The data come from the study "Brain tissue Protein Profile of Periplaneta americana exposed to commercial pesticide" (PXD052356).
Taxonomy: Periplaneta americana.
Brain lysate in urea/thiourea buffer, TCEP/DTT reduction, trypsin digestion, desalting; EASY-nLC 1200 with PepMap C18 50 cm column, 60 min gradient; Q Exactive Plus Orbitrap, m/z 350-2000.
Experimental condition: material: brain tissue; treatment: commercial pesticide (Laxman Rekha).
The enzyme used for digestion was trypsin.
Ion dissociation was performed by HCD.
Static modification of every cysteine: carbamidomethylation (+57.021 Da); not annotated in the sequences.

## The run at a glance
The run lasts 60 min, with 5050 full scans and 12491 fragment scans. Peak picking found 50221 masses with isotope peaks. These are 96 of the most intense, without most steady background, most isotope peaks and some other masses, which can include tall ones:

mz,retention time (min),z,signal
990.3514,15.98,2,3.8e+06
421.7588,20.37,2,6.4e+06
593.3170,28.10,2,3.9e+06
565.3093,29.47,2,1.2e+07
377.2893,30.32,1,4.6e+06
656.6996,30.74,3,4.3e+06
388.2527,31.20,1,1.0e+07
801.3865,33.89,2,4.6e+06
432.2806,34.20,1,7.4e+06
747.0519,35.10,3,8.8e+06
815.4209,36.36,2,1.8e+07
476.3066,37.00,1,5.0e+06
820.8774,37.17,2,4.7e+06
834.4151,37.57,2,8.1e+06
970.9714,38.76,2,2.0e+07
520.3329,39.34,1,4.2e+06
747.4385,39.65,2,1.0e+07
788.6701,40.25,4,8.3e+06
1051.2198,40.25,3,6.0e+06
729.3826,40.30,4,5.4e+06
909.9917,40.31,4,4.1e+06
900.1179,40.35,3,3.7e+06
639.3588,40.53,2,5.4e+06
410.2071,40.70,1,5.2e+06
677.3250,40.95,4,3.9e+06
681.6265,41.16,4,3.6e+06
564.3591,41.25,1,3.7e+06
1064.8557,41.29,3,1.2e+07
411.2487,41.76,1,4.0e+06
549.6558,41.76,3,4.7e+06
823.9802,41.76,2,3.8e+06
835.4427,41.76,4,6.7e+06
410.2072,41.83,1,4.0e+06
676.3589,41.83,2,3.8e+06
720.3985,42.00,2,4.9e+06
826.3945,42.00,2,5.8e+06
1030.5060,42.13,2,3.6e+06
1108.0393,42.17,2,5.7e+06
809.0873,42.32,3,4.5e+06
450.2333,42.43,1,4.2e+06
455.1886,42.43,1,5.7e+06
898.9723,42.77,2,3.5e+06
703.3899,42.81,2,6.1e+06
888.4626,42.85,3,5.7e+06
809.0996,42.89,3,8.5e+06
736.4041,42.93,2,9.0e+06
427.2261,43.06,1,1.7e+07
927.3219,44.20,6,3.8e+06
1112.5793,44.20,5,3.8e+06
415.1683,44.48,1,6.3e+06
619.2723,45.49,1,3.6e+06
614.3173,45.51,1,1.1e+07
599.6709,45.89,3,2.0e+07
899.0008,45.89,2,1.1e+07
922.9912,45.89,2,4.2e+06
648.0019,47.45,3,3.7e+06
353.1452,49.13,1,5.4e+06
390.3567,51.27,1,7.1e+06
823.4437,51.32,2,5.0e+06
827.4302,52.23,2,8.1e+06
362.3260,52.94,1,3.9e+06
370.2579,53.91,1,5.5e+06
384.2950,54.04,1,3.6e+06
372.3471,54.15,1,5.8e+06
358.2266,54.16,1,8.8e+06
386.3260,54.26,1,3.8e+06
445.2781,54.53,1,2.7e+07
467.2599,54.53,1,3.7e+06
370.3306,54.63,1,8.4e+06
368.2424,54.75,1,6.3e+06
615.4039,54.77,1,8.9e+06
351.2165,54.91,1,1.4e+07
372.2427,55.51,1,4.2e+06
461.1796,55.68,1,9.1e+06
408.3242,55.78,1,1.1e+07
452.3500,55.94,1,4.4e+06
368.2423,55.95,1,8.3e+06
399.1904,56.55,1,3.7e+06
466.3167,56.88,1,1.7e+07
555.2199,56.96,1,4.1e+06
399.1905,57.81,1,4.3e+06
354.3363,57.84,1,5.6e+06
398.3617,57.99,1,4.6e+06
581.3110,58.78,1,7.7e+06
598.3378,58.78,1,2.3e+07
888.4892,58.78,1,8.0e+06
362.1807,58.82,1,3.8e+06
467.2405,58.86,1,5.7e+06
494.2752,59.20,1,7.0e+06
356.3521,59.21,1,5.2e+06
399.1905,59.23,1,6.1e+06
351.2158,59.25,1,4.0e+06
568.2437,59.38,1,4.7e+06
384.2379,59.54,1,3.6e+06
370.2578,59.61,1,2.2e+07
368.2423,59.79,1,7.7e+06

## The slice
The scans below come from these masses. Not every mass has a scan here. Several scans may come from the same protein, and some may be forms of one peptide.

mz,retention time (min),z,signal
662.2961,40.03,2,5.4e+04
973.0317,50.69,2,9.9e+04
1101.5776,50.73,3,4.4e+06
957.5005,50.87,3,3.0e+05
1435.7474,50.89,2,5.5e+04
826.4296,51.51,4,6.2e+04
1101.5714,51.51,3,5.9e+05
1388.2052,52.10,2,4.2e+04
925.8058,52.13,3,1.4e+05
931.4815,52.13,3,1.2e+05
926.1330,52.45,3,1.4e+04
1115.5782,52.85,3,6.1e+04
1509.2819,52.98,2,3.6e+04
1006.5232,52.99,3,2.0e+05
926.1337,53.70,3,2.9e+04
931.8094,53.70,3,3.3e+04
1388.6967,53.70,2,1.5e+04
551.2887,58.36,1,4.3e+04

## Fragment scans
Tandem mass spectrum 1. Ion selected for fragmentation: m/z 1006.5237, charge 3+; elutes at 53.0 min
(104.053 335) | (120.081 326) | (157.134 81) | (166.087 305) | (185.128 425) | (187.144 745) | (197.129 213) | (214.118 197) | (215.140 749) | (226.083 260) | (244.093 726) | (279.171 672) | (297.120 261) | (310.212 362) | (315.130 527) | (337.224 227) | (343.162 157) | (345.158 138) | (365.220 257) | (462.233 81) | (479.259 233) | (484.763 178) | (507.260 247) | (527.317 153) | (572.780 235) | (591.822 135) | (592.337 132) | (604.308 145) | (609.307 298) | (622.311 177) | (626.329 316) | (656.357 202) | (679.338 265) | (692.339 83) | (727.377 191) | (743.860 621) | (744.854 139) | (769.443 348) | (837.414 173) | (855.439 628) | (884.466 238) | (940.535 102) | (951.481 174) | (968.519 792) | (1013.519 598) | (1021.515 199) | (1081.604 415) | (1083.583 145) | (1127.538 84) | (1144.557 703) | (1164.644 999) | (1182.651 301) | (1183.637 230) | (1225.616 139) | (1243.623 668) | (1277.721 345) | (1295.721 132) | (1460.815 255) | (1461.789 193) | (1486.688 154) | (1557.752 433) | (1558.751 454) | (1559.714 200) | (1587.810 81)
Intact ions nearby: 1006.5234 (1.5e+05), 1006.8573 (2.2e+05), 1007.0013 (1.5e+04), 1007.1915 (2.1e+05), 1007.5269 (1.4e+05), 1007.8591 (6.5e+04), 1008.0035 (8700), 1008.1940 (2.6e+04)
Explained peaks:
166.087  y(1)+
279.171  y(2)+
1460.815  y(13)+
185.128  b(2)+
527.317  b(5)+
656.357  b(6)+
769.443  b(7)+
884.466  b(8)+
1013.519  b(9)+
507.260  b(9)++
1144.557  b(10)+
572.780  b(10)++
1243.623  b(11)+
622.311  b(11)++
679.338  b(12)++
1486.688  b(13)+
743.860  b(13)++
1557.752  b(14)+
1127.538  b(10)-NH3+
1225.616  b(11)-H2O+
157.134  a(2)+
297.120  internal NEA-H2O
315.130  internal NEA
343.162  internal VNE
345.158  internal MVN
365.220  internal PGPI
479.259  internal PGPIN
626.329  internal PGPINF
104.053  imm M
120.081  imm F
1558.751  b(14)+ 13C
Interpretation: LAVDKELDEMVNEAPGPINFTQLLTLF [near certain, 99%]
From: Putative Per a 8 allergen variant (A0A2P0XIZ1)

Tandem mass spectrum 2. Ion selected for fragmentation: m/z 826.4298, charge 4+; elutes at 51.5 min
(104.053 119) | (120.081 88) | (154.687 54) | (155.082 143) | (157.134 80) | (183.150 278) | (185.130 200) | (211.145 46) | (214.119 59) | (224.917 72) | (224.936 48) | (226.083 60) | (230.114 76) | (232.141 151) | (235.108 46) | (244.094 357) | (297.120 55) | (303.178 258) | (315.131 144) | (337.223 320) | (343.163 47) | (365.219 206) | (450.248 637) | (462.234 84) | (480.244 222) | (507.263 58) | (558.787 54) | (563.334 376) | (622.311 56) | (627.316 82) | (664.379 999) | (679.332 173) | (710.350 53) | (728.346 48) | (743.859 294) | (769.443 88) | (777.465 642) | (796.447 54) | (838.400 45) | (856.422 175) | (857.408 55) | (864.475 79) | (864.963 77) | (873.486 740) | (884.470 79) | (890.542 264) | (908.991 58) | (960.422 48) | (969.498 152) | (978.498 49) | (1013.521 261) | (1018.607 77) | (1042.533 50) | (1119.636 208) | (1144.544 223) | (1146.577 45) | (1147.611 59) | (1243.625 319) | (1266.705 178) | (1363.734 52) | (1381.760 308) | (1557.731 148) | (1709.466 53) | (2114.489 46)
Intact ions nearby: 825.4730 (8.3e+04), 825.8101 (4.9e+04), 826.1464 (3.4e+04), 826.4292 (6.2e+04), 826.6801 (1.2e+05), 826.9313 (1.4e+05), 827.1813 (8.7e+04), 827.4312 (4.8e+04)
Against scan 1, the neutral mass is about 285.14 Da heavier. Recurring here: scan 1's b(9)+, b(9)++, b(10)+, b(11)+, b(11)++, b(12)++, b(13)++ and b(14)+.
Explained peaks:
232.141  y(2)+
303.178  y(3)+
450.248  y(4)+
563.334  y(5)+
664.379  y(6)+
777.465  y(7)+
890.542  y(8)+
1018.607  y(9)+
1119.636  y(10)+
1266.705  y(11)+
1381.760  y(12)+
796.447  y(14)++
873.486  y(16)++
908.991  y(17)++
185.130  b(2)+
769.443  b(7)+
884.470  b(8)+
1013.521  b(9)+
507.263  b(9)++
1144.544  b(10)+
1243.625  b(11)+
622.311  b(11)++
679.332  b(12)++
743.859  b(13)++
1557.731  b(14)+
856.422  b(16)++
1363.734  y(12)-H2O+
864.475  y(16)-H2O++
864.963  y(16)-NH3++
157.134  a(2)+
155.082  internal PG
183.150  internal PI-CO
211.145  internal PI
214.119  internal VN
226.083  internal NE-H2O
230.114  internal TQ
244.094  internal NE
297.120  internal NEA-H2O
315.131  internal NEA
343.163  internal VNE
365.219  internal PGPI
480.244  internal PGPIN[+0.9840]
627.316  internal PGPIN[+0.9840]F
104.053  imm M
120.081  imm F
Interpretation: LAVDKELDEMVNEAPGPIN[+0.9840]FTQLLTLFAGR [near certain, 98%]
From: Putative Per a 8 allergen variant (A0A2P0XIZ1)

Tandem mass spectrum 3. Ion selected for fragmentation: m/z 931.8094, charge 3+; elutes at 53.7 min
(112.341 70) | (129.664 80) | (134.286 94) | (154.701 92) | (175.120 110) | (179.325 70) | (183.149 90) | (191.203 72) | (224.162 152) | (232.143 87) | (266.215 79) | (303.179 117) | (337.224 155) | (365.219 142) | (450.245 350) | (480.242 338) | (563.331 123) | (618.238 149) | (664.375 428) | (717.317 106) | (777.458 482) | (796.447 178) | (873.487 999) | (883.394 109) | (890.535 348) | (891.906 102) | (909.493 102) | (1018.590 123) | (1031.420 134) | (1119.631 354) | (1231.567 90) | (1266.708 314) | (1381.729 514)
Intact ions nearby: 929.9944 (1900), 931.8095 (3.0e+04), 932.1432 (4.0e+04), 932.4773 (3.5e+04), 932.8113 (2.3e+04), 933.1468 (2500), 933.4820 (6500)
Explained peaks:
175.120  y(1)+
232.143  y(2)+
303.179  y(3)+
450.245  y(4)+
563.331  y(5)+
664.375  y(6)+
777.458  y(7)+
890.535  y(8)+
1018.590  y(9)+
1119.631  y(10)+
1266.708  y(11)+
618.238  b(5)+
717.317  b(6)+
1031.420  b(9)+
Interpretation: ELDEMVNEAP[+15.9949]GPINFTQLLTLFAGR picked at isotope +2 [likely, 70%]; alternatively ELDEM[+15.9949]VNEAPGPIN[+0.9840]FTQLLTLFAGR picked at isotope +1 [long shot, 20%]
From: Putative Per a 8 allergen variant (A0A2P0XIZ1)

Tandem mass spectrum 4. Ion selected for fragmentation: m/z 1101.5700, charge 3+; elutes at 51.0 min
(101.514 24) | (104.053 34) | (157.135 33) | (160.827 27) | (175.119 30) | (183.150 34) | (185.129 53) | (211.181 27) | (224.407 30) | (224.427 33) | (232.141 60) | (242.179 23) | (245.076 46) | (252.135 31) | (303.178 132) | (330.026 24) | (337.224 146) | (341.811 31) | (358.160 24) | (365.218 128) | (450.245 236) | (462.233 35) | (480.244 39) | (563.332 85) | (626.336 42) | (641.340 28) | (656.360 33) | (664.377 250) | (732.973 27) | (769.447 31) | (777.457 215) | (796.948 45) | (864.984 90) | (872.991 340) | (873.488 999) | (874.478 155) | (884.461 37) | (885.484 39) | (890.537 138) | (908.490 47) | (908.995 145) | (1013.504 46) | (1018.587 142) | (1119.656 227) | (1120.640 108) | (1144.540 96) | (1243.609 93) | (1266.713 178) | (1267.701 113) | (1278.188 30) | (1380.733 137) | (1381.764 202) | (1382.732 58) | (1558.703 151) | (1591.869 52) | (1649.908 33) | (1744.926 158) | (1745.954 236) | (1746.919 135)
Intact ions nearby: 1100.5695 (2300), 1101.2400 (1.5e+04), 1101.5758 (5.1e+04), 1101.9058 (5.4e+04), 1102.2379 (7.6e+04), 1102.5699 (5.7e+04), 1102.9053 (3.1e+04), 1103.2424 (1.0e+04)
Same neutral mass as scan 2, in a different charge state. Shared peaks include that scan's y(7)+, y(8)+, y(9)+, y(10)+, y(11)+, y(12)+, y(16)++ and y(17)++.
Explained peaks:
175.119  y(1)+
232.141  y(2)+
303.178  y(3)+
450.245  y(4)+
563.332  y(5)+
664.377  y(6)+
777.457  y(7)+
890.537  y(8)+
1018.587  y(9)+
1119.656  y(10)+
1266.713  y(11)+
1381.764  y(12)+
1591.869  y(14)+
1745.954  y(16)+
873.488  y(16)++
908.995  y(17)++
185.129  b(2)+
656.360  b(6)+
769.447  b(7)+
884.461  b(8)+
1013.504  b(9)+
1144.540  b(10)+
1243.609  b(11)+
864.984  y(16)-NH3++
157.135  a(2)+
245.076  internal DE
252.135  internal PGP
358.160  internal ELD
365.218  internal PGPI
480.244  internal PGPIN[+0.9840]
104.053  imm M
Interpretation: LAVDKELDEMVNEAPGPIN[+0.9840]FTQLLTLFAGR [very likely, 85%]; alternatively LAVDKELDEMVNEAPGPINFTQ[+0.9840]LLTLFAGR [long shot, 5%]
The peaks do not settle the modification site.
From: Putative Per a 8 allergen variant (A0A2P0XIZ1)

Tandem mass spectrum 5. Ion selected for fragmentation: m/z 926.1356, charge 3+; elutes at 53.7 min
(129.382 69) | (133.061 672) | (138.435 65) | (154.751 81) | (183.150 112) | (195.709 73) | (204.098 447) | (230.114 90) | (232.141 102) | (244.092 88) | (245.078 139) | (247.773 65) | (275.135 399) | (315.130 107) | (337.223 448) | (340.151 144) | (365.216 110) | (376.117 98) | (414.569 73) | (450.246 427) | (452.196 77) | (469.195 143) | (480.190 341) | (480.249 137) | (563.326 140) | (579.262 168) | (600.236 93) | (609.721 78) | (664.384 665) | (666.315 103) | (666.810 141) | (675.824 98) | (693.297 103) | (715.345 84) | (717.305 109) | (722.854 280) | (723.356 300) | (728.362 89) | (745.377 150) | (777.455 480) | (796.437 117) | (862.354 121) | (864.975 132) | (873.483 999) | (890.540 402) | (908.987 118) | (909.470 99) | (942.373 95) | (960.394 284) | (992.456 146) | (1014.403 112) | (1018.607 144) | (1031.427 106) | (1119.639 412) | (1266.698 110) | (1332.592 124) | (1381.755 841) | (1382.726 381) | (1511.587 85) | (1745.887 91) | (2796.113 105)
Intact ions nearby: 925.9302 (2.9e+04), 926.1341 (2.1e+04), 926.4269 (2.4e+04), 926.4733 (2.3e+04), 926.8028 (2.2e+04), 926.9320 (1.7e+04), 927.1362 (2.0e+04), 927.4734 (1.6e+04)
Relative to scan 4, the neutral mass is about 526.30 Da lighter. Recurring here: scan 4's y(7)+, y(8)+, y(9)+, y(10)+, y(11)+, y(12)+, y(16)++ and y(17)++. Shifted by that mass: that scan's b(11)+ to 717.305 (b(6)+ here).
Explained peaks:
232.141  y(2)+
450.246  y(4)+
563.326  y(5)+
664.384  y(6)+
777.455  y(7)+
890.540  y(8)+
1018.607  y(9)+
1119.639  y(10)+
1266.698  y(11)+
1381.755  y(12)+
796.437  y(14)++
873.483  y(16)++
908.987  y(17)++
717.305  b(6)+
960.394  b(8)+
1031.427  b(9)+
864.975  y(16)-NH3++
340.151  b(3)-H2O+
469.195  b(4)-H2O+
600.236  b(5)-H2O+
942.373  b(8)-H2O+
1014.403  b(9)-NH3+
230.114  internal TQ
244.092  internal NE
315.130  internal NEA
365.216  internal PGPI
376.117  internal DEM
Interpretation: ELDEMVNEAPGPIN[+0.9840]FTQLLTLFAGR [near certain, 98%]
From: Putative Per a 8 allergen variant (A0A2P0XIZ1)

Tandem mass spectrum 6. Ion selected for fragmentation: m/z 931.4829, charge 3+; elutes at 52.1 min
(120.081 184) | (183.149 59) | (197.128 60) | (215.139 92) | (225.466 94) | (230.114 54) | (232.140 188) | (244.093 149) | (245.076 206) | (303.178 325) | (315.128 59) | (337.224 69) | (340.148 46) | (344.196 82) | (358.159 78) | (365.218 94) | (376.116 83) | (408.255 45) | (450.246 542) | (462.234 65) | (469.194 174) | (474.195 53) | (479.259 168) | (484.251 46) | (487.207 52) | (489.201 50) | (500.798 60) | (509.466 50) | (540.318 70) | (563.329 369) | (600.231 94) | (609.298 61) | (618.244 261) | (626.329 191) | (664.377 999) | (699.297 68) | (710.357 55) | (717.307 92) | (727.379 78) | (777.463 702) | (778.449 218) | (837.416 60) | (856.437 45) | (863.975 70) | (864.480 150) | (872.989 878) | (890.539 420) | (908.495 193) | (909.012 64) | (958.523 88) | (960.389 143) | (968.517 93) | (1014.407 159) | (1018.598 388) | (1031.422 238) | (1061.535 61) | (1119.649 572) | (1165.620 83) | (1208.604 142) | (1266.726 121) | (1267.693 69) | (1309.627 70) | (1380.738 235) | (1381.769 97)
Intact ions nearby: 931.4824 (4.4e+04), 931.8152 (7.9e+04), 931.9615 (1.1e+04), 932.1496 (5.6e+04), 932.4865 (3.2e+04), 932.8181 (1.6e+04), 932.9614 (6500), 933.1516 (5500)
Explained peaks:
232.140  y(2)+
303.178  y(3)+
450.246  y(4)+
563.329  y(5)+
664.377  y(6)+
777.463  y(7)+
890.539  y(8)+
1018.598  y(9)+
1119.649  y(10)+
1266.726  y(11)+
1380.738  y(12)+
358.159  b(3)+
487.207  b(4)+
618.244  b(5)+
717.307  b(6)+
960.389  b(8)+
1031.422  b(9)+
500.798  y(9)-H2O++
1208.604  y(22)-H2O++
340.148  b(3)-H2O+
469.194  b(4)-H2O+
600.231  b(5)-H2O+
699.297  b(6)-H2O+
1014.407  b(9)-NH3+
215.139  a(2)+
230.114  internal TQ
244.093  internal NE
245.076  internal DE
315.128  internal NEA
376.116  internal DEM
489.201  internal LDEM
120.081  imm F
Interpretation: ELDEMVNEAP[+15.9949]GPINFTQLLTLFAGR picked at isotope +1 [very likely, 85%]; alternatively ELDEMVNEAPGP[+15.9949]INFTQLLTLFAGR picked at isotope +1 [long shot, 5%]
The peaks do not settle the modification site.
From: Putative Per a 8 allergen variant (A0A2P0XIZ1)

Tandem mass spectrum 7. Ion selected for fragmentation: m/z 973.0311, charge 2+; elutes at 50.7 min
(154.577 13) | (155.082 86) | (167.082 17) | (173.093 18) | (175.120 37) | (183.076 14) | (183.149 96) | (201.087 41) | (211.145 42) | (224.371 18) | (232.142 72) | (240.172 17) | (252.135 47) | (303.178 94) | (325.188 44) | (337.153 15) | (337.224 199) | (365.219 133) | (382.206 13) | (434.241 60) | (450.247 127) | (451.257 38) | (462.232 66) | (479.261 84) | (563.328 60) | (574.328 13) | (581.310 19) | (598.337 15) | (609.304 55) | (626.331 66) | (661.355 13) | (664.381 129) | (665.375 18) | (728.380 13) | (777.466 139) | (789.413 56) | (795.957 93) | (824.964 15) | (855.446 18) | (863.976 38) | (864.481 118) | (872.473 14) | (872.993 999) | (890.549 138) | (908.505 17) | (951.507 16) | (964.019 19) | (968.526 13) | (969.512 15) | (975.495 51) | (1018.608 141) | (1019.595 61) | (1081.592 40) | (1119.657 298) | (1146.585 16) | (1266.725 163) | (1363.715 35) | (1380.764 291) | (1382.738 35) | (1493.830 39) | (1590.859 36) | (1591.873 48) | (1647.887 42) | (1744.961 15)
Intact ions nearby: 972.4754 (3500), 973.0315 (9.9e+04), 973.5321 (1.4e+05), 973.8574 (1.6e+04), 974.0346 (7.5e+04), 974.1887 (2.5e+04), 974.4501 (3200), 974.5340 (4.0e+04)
Compared with scan 5, the neutral mass is about 831.34 Da lighter. Recurring here: scan 5's y(4)+, y(5)+, y(6)+, y(7)+, y(8)+, y(9)+, y(10)+ and y(11)+.
Explained peaks:
175.120  y(1)+
232.142  y(2)+
303.178  y(3)+
450.247  y(4)+
563.328  y(5)+
664.381  y(6)+
777.466  y(7)+
890.549  y(8)+
1018.608  y(9)+
1119.657  y(10)+
1266.725  y(11)+
1380.764  y(12)+
795.957  y(14)++
872.993  y(16)++
908.505  y(17)++
201.087  b(2)+
1382.738  b(13)+
864.481  y(16)-NH3++
183.076  b(2)-H2O+
337.153  b(4)-H2O+
173.093  a(2)+
155.082  internal PG
183.149  internal PI-CO
211.145  internal PI
252.135  internal PGP
325.188  internal PIN
365.219  internal PGPI
479.261  internal PGPIN
626.331  internal PGPINF
Interpretation: EAPGPINFTQLLTLFAGR [near certain, 99%]
From: Putative Per a 8 allergen variant (A0A2P0XIZ1)

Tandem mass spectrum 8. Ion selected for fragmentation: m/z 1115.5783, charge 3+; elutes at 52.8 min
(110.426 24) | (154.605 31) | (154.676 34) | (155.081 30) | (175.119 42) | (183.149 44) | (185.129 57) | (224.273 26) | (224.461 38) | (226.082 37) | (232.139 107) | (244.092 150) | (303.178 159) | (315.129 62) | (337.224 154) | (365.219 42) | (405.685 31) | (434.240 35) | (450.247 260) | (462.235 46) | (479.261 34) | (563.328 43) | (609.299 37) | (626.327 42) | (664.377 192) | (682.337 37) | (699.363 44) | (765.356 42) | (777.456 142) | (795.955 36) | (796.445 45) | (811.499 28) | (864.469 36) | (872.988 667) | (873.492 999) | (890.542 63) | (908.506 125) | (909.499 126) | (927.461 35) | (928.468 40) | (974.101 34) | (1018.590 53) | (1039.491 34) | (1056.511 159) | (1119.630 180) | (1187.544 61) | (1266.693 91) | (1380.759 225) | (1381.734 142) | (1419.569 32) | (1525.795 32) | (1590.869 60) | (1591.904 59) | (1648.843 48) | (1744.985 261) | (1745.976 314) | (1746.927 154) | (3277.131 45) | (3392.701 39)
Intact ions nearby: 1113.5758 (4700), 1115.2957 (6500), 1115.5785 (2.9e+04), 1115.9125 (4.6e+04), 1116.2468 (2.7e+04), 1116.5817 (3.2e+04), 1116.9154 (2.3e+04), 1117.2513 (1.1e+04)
Compared with scan 2, the neutral mass is about 42.02 Da heavier. The peaks in common include that scan's y(3)+, y(4)+, y(5)+, y(6)+, y(7)+, y(8)+, y(9)+ and y(10)+.
Explained peaks:
175.119  y(1)+
232.139  y(2)+
303.178  y(3)+
450.247  y(4)+
563.328  y(5)+
664.377  y(6)+
777.456  y(7)+
890.542  y(8)+
1018.590  y(9)+
1119.630  y(10)+
1380.759  y(12)+
1590.869  y(14)+
795.955  y(14)++
1744.985  y(16)+
872.988  y(16)++
908.506  y(17)++
185.129  b(2)+
699.363  b(6)+
927.461  b(8)+
1056.511  b(9)+
1187.544  b(10)+
765.356  b(13)++
864.469  y(16)-NH3++
682.337  b(6)-NH3+
1039.491  b(9)-NH3+
155.081  internal PG
226.082  internal NE-H2O
244.092  internal NE
315.129  internal NEA
365.219  internal PGPI
479.261  internal PGPIN
626.327  internal PGPINF
873.492  y(16)++ 13C
928.468  b(8)+ 13C
1745.976  y(16)+ 13C
Interpretation: LAVDK[+43.0058]ELDEMVNEAPGPINFTQLLTLFAGR [very likely, 90%]
From: Putative Per a 8 allergen variant (A0A2P0XIZ1)

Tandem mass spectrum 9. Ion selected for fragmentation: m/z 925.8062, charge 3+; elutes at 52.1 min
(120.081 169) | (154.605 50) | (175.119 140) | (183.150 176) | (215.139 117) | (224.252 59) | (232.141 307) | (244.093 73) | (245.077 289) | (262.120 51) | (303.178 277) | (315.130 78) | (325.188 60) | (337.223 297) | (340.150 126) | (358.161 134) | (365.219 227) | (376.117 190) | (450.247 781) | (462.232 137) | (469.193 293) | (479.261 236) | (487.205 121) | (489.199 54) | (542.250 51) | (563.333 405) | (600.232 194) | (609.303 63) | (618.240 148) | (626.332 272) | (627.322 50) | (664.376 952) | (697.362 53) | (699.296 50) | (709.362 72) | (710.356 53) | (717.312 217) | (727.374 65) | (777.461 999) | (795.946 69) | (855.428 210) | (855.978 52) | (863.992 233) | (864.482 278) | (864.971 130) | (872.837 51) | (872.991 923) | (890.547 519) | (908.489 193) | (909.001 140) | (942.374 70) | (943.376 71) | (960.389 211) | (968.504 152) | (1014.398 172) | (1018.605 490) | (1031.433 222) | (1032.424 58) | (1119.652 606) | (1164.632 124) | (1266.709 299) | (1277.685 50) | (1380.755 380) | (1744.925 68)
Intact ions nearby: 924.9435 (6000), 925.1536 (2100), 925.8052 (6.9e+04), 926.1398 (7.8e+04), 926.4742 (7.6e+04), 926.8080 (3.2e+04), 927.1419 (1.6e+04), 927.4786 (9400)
Against scan 5, this peptide measures about 0.99 Da lighter. Recurring here: scan 5's y(4)+, y(5)+, y(6)+, y(7)+, y(8)+, y(9)+, y(10)+ and y(11)+. Shifted by that mass, divided by the ion's charge: that scan's y(12)+ to 1380.755, y(14)++ to 795.946, y(16)++ to 872.991.
Explained peaks:
175.119  y(1)+
232.141  y(2)+
303.178  y(3)+
450.247  y(4)+
563.333  y(5)+
664.376  y(6)+
777.461  y(7)+
890.547  y(8)+
1018.605  y(9)+
1119.652  y(10)+
1266.709  y(11)+
1380.755  y(12)+
795.946  y(14)++
872.991  y(16)++
358.161  b(3)+
487.205  b(4)+
618.240  b(5)+
717.312  b(6)+
960.389  b(8)+
1031.433  b(9)+
863.992  y(16)-H2O++
864.482  y(16)-NH3++
340.150  b(3)-H2O+
469.193  b(4)-H2O+
600.232  b(5)-H2O+
699.296  b(6)-H2O+
943.376  b(8)-NH3+
1014.398  b(9)-NH3+
215.139  a(2)+
244.093  internal NE
245.077  internal DE
262.120  internal NF
315.130  internal NEA
325.188  internal PIN
365.219  internal PGPI
376.117  internal DEM
479.261  internal PGPIN
489.199  internal LDEM
626.332  internal PGPINF
120.081  imm F
Interpretation: ELDEMVNEAPGPINFTQLLTLFAGR [near certain, 99%]
From: Putative Per a 8 allergen variant (A0A2P0XIZ1)

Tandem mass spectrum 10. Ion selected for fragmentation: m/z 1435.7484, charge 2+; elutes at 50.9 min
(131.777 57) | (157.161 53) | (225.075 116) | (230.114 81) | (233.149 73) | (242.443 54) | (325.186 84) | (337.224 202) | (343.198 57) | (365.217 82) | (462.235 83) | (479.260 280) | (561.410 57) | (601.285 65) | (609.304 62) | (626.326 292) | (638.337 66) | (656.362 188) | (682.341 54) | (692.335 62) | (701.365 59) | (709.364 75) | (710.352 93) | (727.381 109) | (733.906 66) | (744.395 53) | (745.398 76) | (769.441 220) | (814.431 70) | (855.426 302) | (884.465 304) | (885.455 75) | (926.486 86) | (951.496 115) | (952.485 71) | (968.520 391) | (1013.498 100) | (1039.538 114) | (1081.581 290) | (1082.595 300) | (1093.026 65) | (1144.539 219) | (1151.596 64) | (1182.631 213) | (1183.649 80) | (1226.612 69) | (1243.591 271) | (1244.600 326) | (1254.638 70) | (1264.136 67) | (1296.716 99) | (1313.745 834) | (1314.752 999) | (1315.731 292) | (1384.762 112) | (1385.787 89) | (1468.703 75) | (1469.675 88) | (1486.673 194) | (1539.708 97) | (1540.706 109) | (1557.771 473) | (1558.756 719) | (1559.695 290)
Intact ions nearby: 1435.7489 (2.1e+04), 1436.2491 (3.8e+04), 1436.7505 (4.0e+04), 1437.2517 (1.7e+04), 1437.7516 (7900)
Compared with scan 1, this peptide measures about 147.07 Da lighter. Recurring here: scan 1's b(6)+, b(7)+, b(8)+, b(9)+, b(10)+, b(13)+ and b(14)+. Shifted by that mass: scan 1's y(13)+ to 1313.745 (y(12)+ here).
Explained peaks:
233.149  y(2)+
1313.745  y(12)+
1384.762  y(13)+
656.362  b(6)+
769.441  b(7)+
884.465  b(8)+
1013.498  b(9)+
1144.539  b(10)+
1243.591  b(11)+
1486.673  b(13)+
1557.771  b(14)+
1296.716  y(12)-NH3+
638.337  b(6)-H2O+
1226.612  b(11)-NH3+
1468.703  b(13)-H2O+
1469.675  b(13)-NH3+
1539.708  b(14)-H2O+
1540.706  b(14)-NH3+
952.485  b(18)-H2O++
1254.638  b(23)-NH3++
325.186  internal PIN
343.198  internal VDK
365.217  internal PGPI
479.260  internal PGPIN
626.326  internal PGPINF
1244.600  b(11)+ 13C
1314.752  y(12)+ 13C
Interpretation: LAVDKELDEMVNEAPGPINFTQLLTL [very likely, 90%]
From: Putative Per a 8 allergen variant (A0A2P0XIZ1)

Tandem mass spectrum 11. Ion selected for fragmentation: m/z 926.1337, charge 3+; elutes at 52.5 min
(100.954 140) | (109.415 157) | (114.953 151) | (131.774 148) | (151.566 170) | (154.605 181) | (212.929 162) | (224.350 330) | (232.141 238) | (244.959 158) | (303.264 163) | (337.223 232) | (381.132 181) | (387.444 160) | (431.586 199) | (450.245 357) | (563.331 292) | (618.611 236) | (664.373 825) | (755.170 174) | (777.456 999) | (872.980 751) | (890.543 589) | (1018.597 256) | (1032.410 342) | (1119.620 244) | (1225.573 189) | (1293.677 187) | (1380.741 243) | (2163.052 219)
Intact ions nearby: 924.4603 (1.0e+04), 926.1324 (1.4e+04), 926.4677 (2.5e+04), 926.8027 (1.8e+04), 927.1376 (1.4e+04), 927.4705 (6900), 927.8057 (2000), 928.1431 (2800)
Same precursor as scan 5. A modification may sit on another residue here, which would move the fragments between the two sites. The peaks in common include that scan's y(2)+, y(4)+, y(5)+, y(6)+, y(7)+, y(8)+ and y(9)+.
Explained peaks:
232.141  y(2)+
450.245  y(4)+
563.331  y(5)+
664.373  y(6)+
777.456  y(7)+
890.543  y(8)+
1018.597  y(9)+
1380.741  y(12)+
872.980  y(16)++
1032.410  b(9)+
Interpretation: ELDEMVN[+0.9840]EAPGPINFTQLLTLFAGR [very likely, 90%]
From: Putative Per a 8 allergen variant (A0A2P0XIZ1)

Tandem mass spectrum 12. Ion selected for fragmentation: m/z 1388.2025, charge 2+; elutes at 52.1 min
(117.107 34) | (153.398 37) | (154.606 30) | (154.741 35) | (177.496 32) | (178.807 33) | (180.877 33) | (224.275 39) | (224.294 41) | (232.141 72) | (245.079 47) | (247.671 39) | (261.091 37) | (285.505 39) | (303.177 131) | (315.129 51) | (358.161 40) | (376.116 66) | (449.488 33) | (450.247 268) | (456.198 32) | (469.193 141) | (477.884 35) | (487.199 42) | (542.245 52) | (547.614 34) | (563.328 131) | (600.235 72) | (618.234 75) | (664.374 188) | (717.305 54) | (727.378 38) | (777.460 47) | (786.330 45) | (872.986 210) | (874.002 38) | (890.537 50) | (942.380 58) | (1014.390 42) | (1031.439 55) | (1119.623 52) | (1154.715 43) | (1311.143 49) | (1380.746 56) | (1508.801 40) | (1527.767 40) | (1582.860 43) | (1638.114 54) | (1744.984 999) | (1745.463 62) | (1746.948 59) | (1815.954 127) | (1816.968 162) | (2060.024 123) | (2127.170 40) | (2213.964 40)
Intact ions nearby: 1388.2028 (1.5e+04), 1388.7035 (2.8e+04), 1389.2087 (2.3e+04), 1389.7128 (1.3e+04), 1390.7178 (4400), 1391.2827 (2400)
The same neutral mass as scan 9, at another charge and at about the same time. Shared peaks include scan 9's y(3)+, y(4)+, y(5)+, y(6)+, y(7)+, y(8)+, y(12)+ and y(16)++.
Explained peaks:
232.141  y(2)+
303.177  y(3)+
450.247  y(4)+
563.328  y(5)+
664.374  y(6)+
777.460  y(7)+
890.537  y(8)+
1380.746  y(12)+
1744.984  y(16)+
872.986  y(16)++
358.161  b(3)+
487.199  b(4)+
618.234  b(5)+
717.305  b(6)+
1031.439  b(9)+
469.193  b(4)-H2O+
600.235  b(5)-H2O+
942.380  b(8)-H2O+
1014.390  b(9)-NH3+
261.091  internal EM
315.129  internal NEA
376.116  internal DEM
Interpretation: ELDEMVNEAPGPINFTQLLTLFAGR [near certain, 99%]
From: Putative Per a 8 allergen variant (A0A2P0XIZ1)

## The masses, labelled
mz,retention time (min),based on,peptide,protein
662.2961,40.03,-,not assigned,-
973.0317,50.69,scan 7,EAPGPINFTQLLTLFAGR,Putative Per a 8 allergen variant (A0A2P0XIZ1)
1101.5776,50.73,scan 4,LAVDKELDEMVNEAPGPIN[+0.9840]FTQLLTLFAGR (site uncertain),Putative Per a 8 allergen variant (A0A2P0XIZ1)
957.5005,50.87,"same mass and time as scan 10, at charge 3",LAVDKELDEMVNEAPGPINFTQLLTL,Putative Per a 8 allergen variant (A0A2P0XIZ1)
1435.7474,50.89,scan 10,LAVDKELDEMVNEAPGPINFTQLLTL,Putative Per a 8 allergen variant (A0A2P0XIZ1)
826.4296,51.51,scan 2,LAVDKELDEMVNEAPGPIN[+0.9840]FTQLLTLFAGR,Putative Per a 8 allergen variant (A0A2P0XIZ1)
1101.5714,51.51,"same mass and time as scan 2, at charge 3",LAVDKELDEMVNEAPGPIN[+0.9840]FTQLLTLFAGR,Putative Per a 8 allergen variant (A0A2P0XIZ1)
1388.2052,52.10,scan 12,ELDEMVNEAPGPINFTQLLTLFAGR,Putative Per a 8 allergen variant (A0A2P0XIZ1)
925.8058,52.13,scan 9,ELDEMVNEAPGPINFTQLLTLFAGR,Putative Per a 8 allergen variant (A0A2P0XIZ1)
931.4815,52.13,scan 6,ELDEMVNEAP[+15.9949]GPINFTQLLTLFAGR picked at isotope +1 (site uncertain),Putative Per a 8 allergen variant (A0A2P0XIZ1)
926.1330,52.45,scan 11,ELDEMVN[+0.9840]EAPGPINFTQLLTLFAGR,Putative Per a 8 allergen variant (A0A2P0XIZ1)
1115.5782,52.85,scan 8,LAVDK[+43.0058]ELDEMVNEAPGPINFTQLLTLFAGR,Putative Per a 8 allergen variant (A0A2P0XIZ1)
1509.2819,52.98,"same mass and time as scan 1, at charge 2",LAVDKELDEMVNEAPGPINFTQLLTLF,Putative Per a 8 allergen variant (A0A2P0XIZ1)
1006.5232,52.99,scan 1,LAVDKELDEMVNEAPGPINFTQLLTLF,Putative Per a 8 allergen variant (A0A2P0XIZ1)
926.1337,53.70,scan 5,ELDEMVNEAPGPIN[+0.9840]FTQLLTLFAGR,Putative Per a 8 allergen variant (A0A2P0XIZ1)
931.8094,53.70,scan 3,ELDEMVNEAP[+15.9949]GPINFTQLLTLFAGR picked at isotope +2 (modification uncertain),Putative Per a 8 allergen variant (A0A2P0XIZ1)
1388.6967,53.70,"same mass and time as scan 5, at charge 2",ELDEMVNEAPGPIN[+0.9840]FTQLLTLFAGR,Putative Per a 8 allergen variant (A0A2P0XIZ1)
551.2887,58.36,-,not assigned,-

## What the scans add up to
- Scans 1, 2, 3, 4, 5, 6, 7, 8, 9, 10, 11 and 12: 5 peptides of Putative Per a 8 allergen variant (A0A2P0XIZ1). These scans cover residues 95-124 of its 208 residues.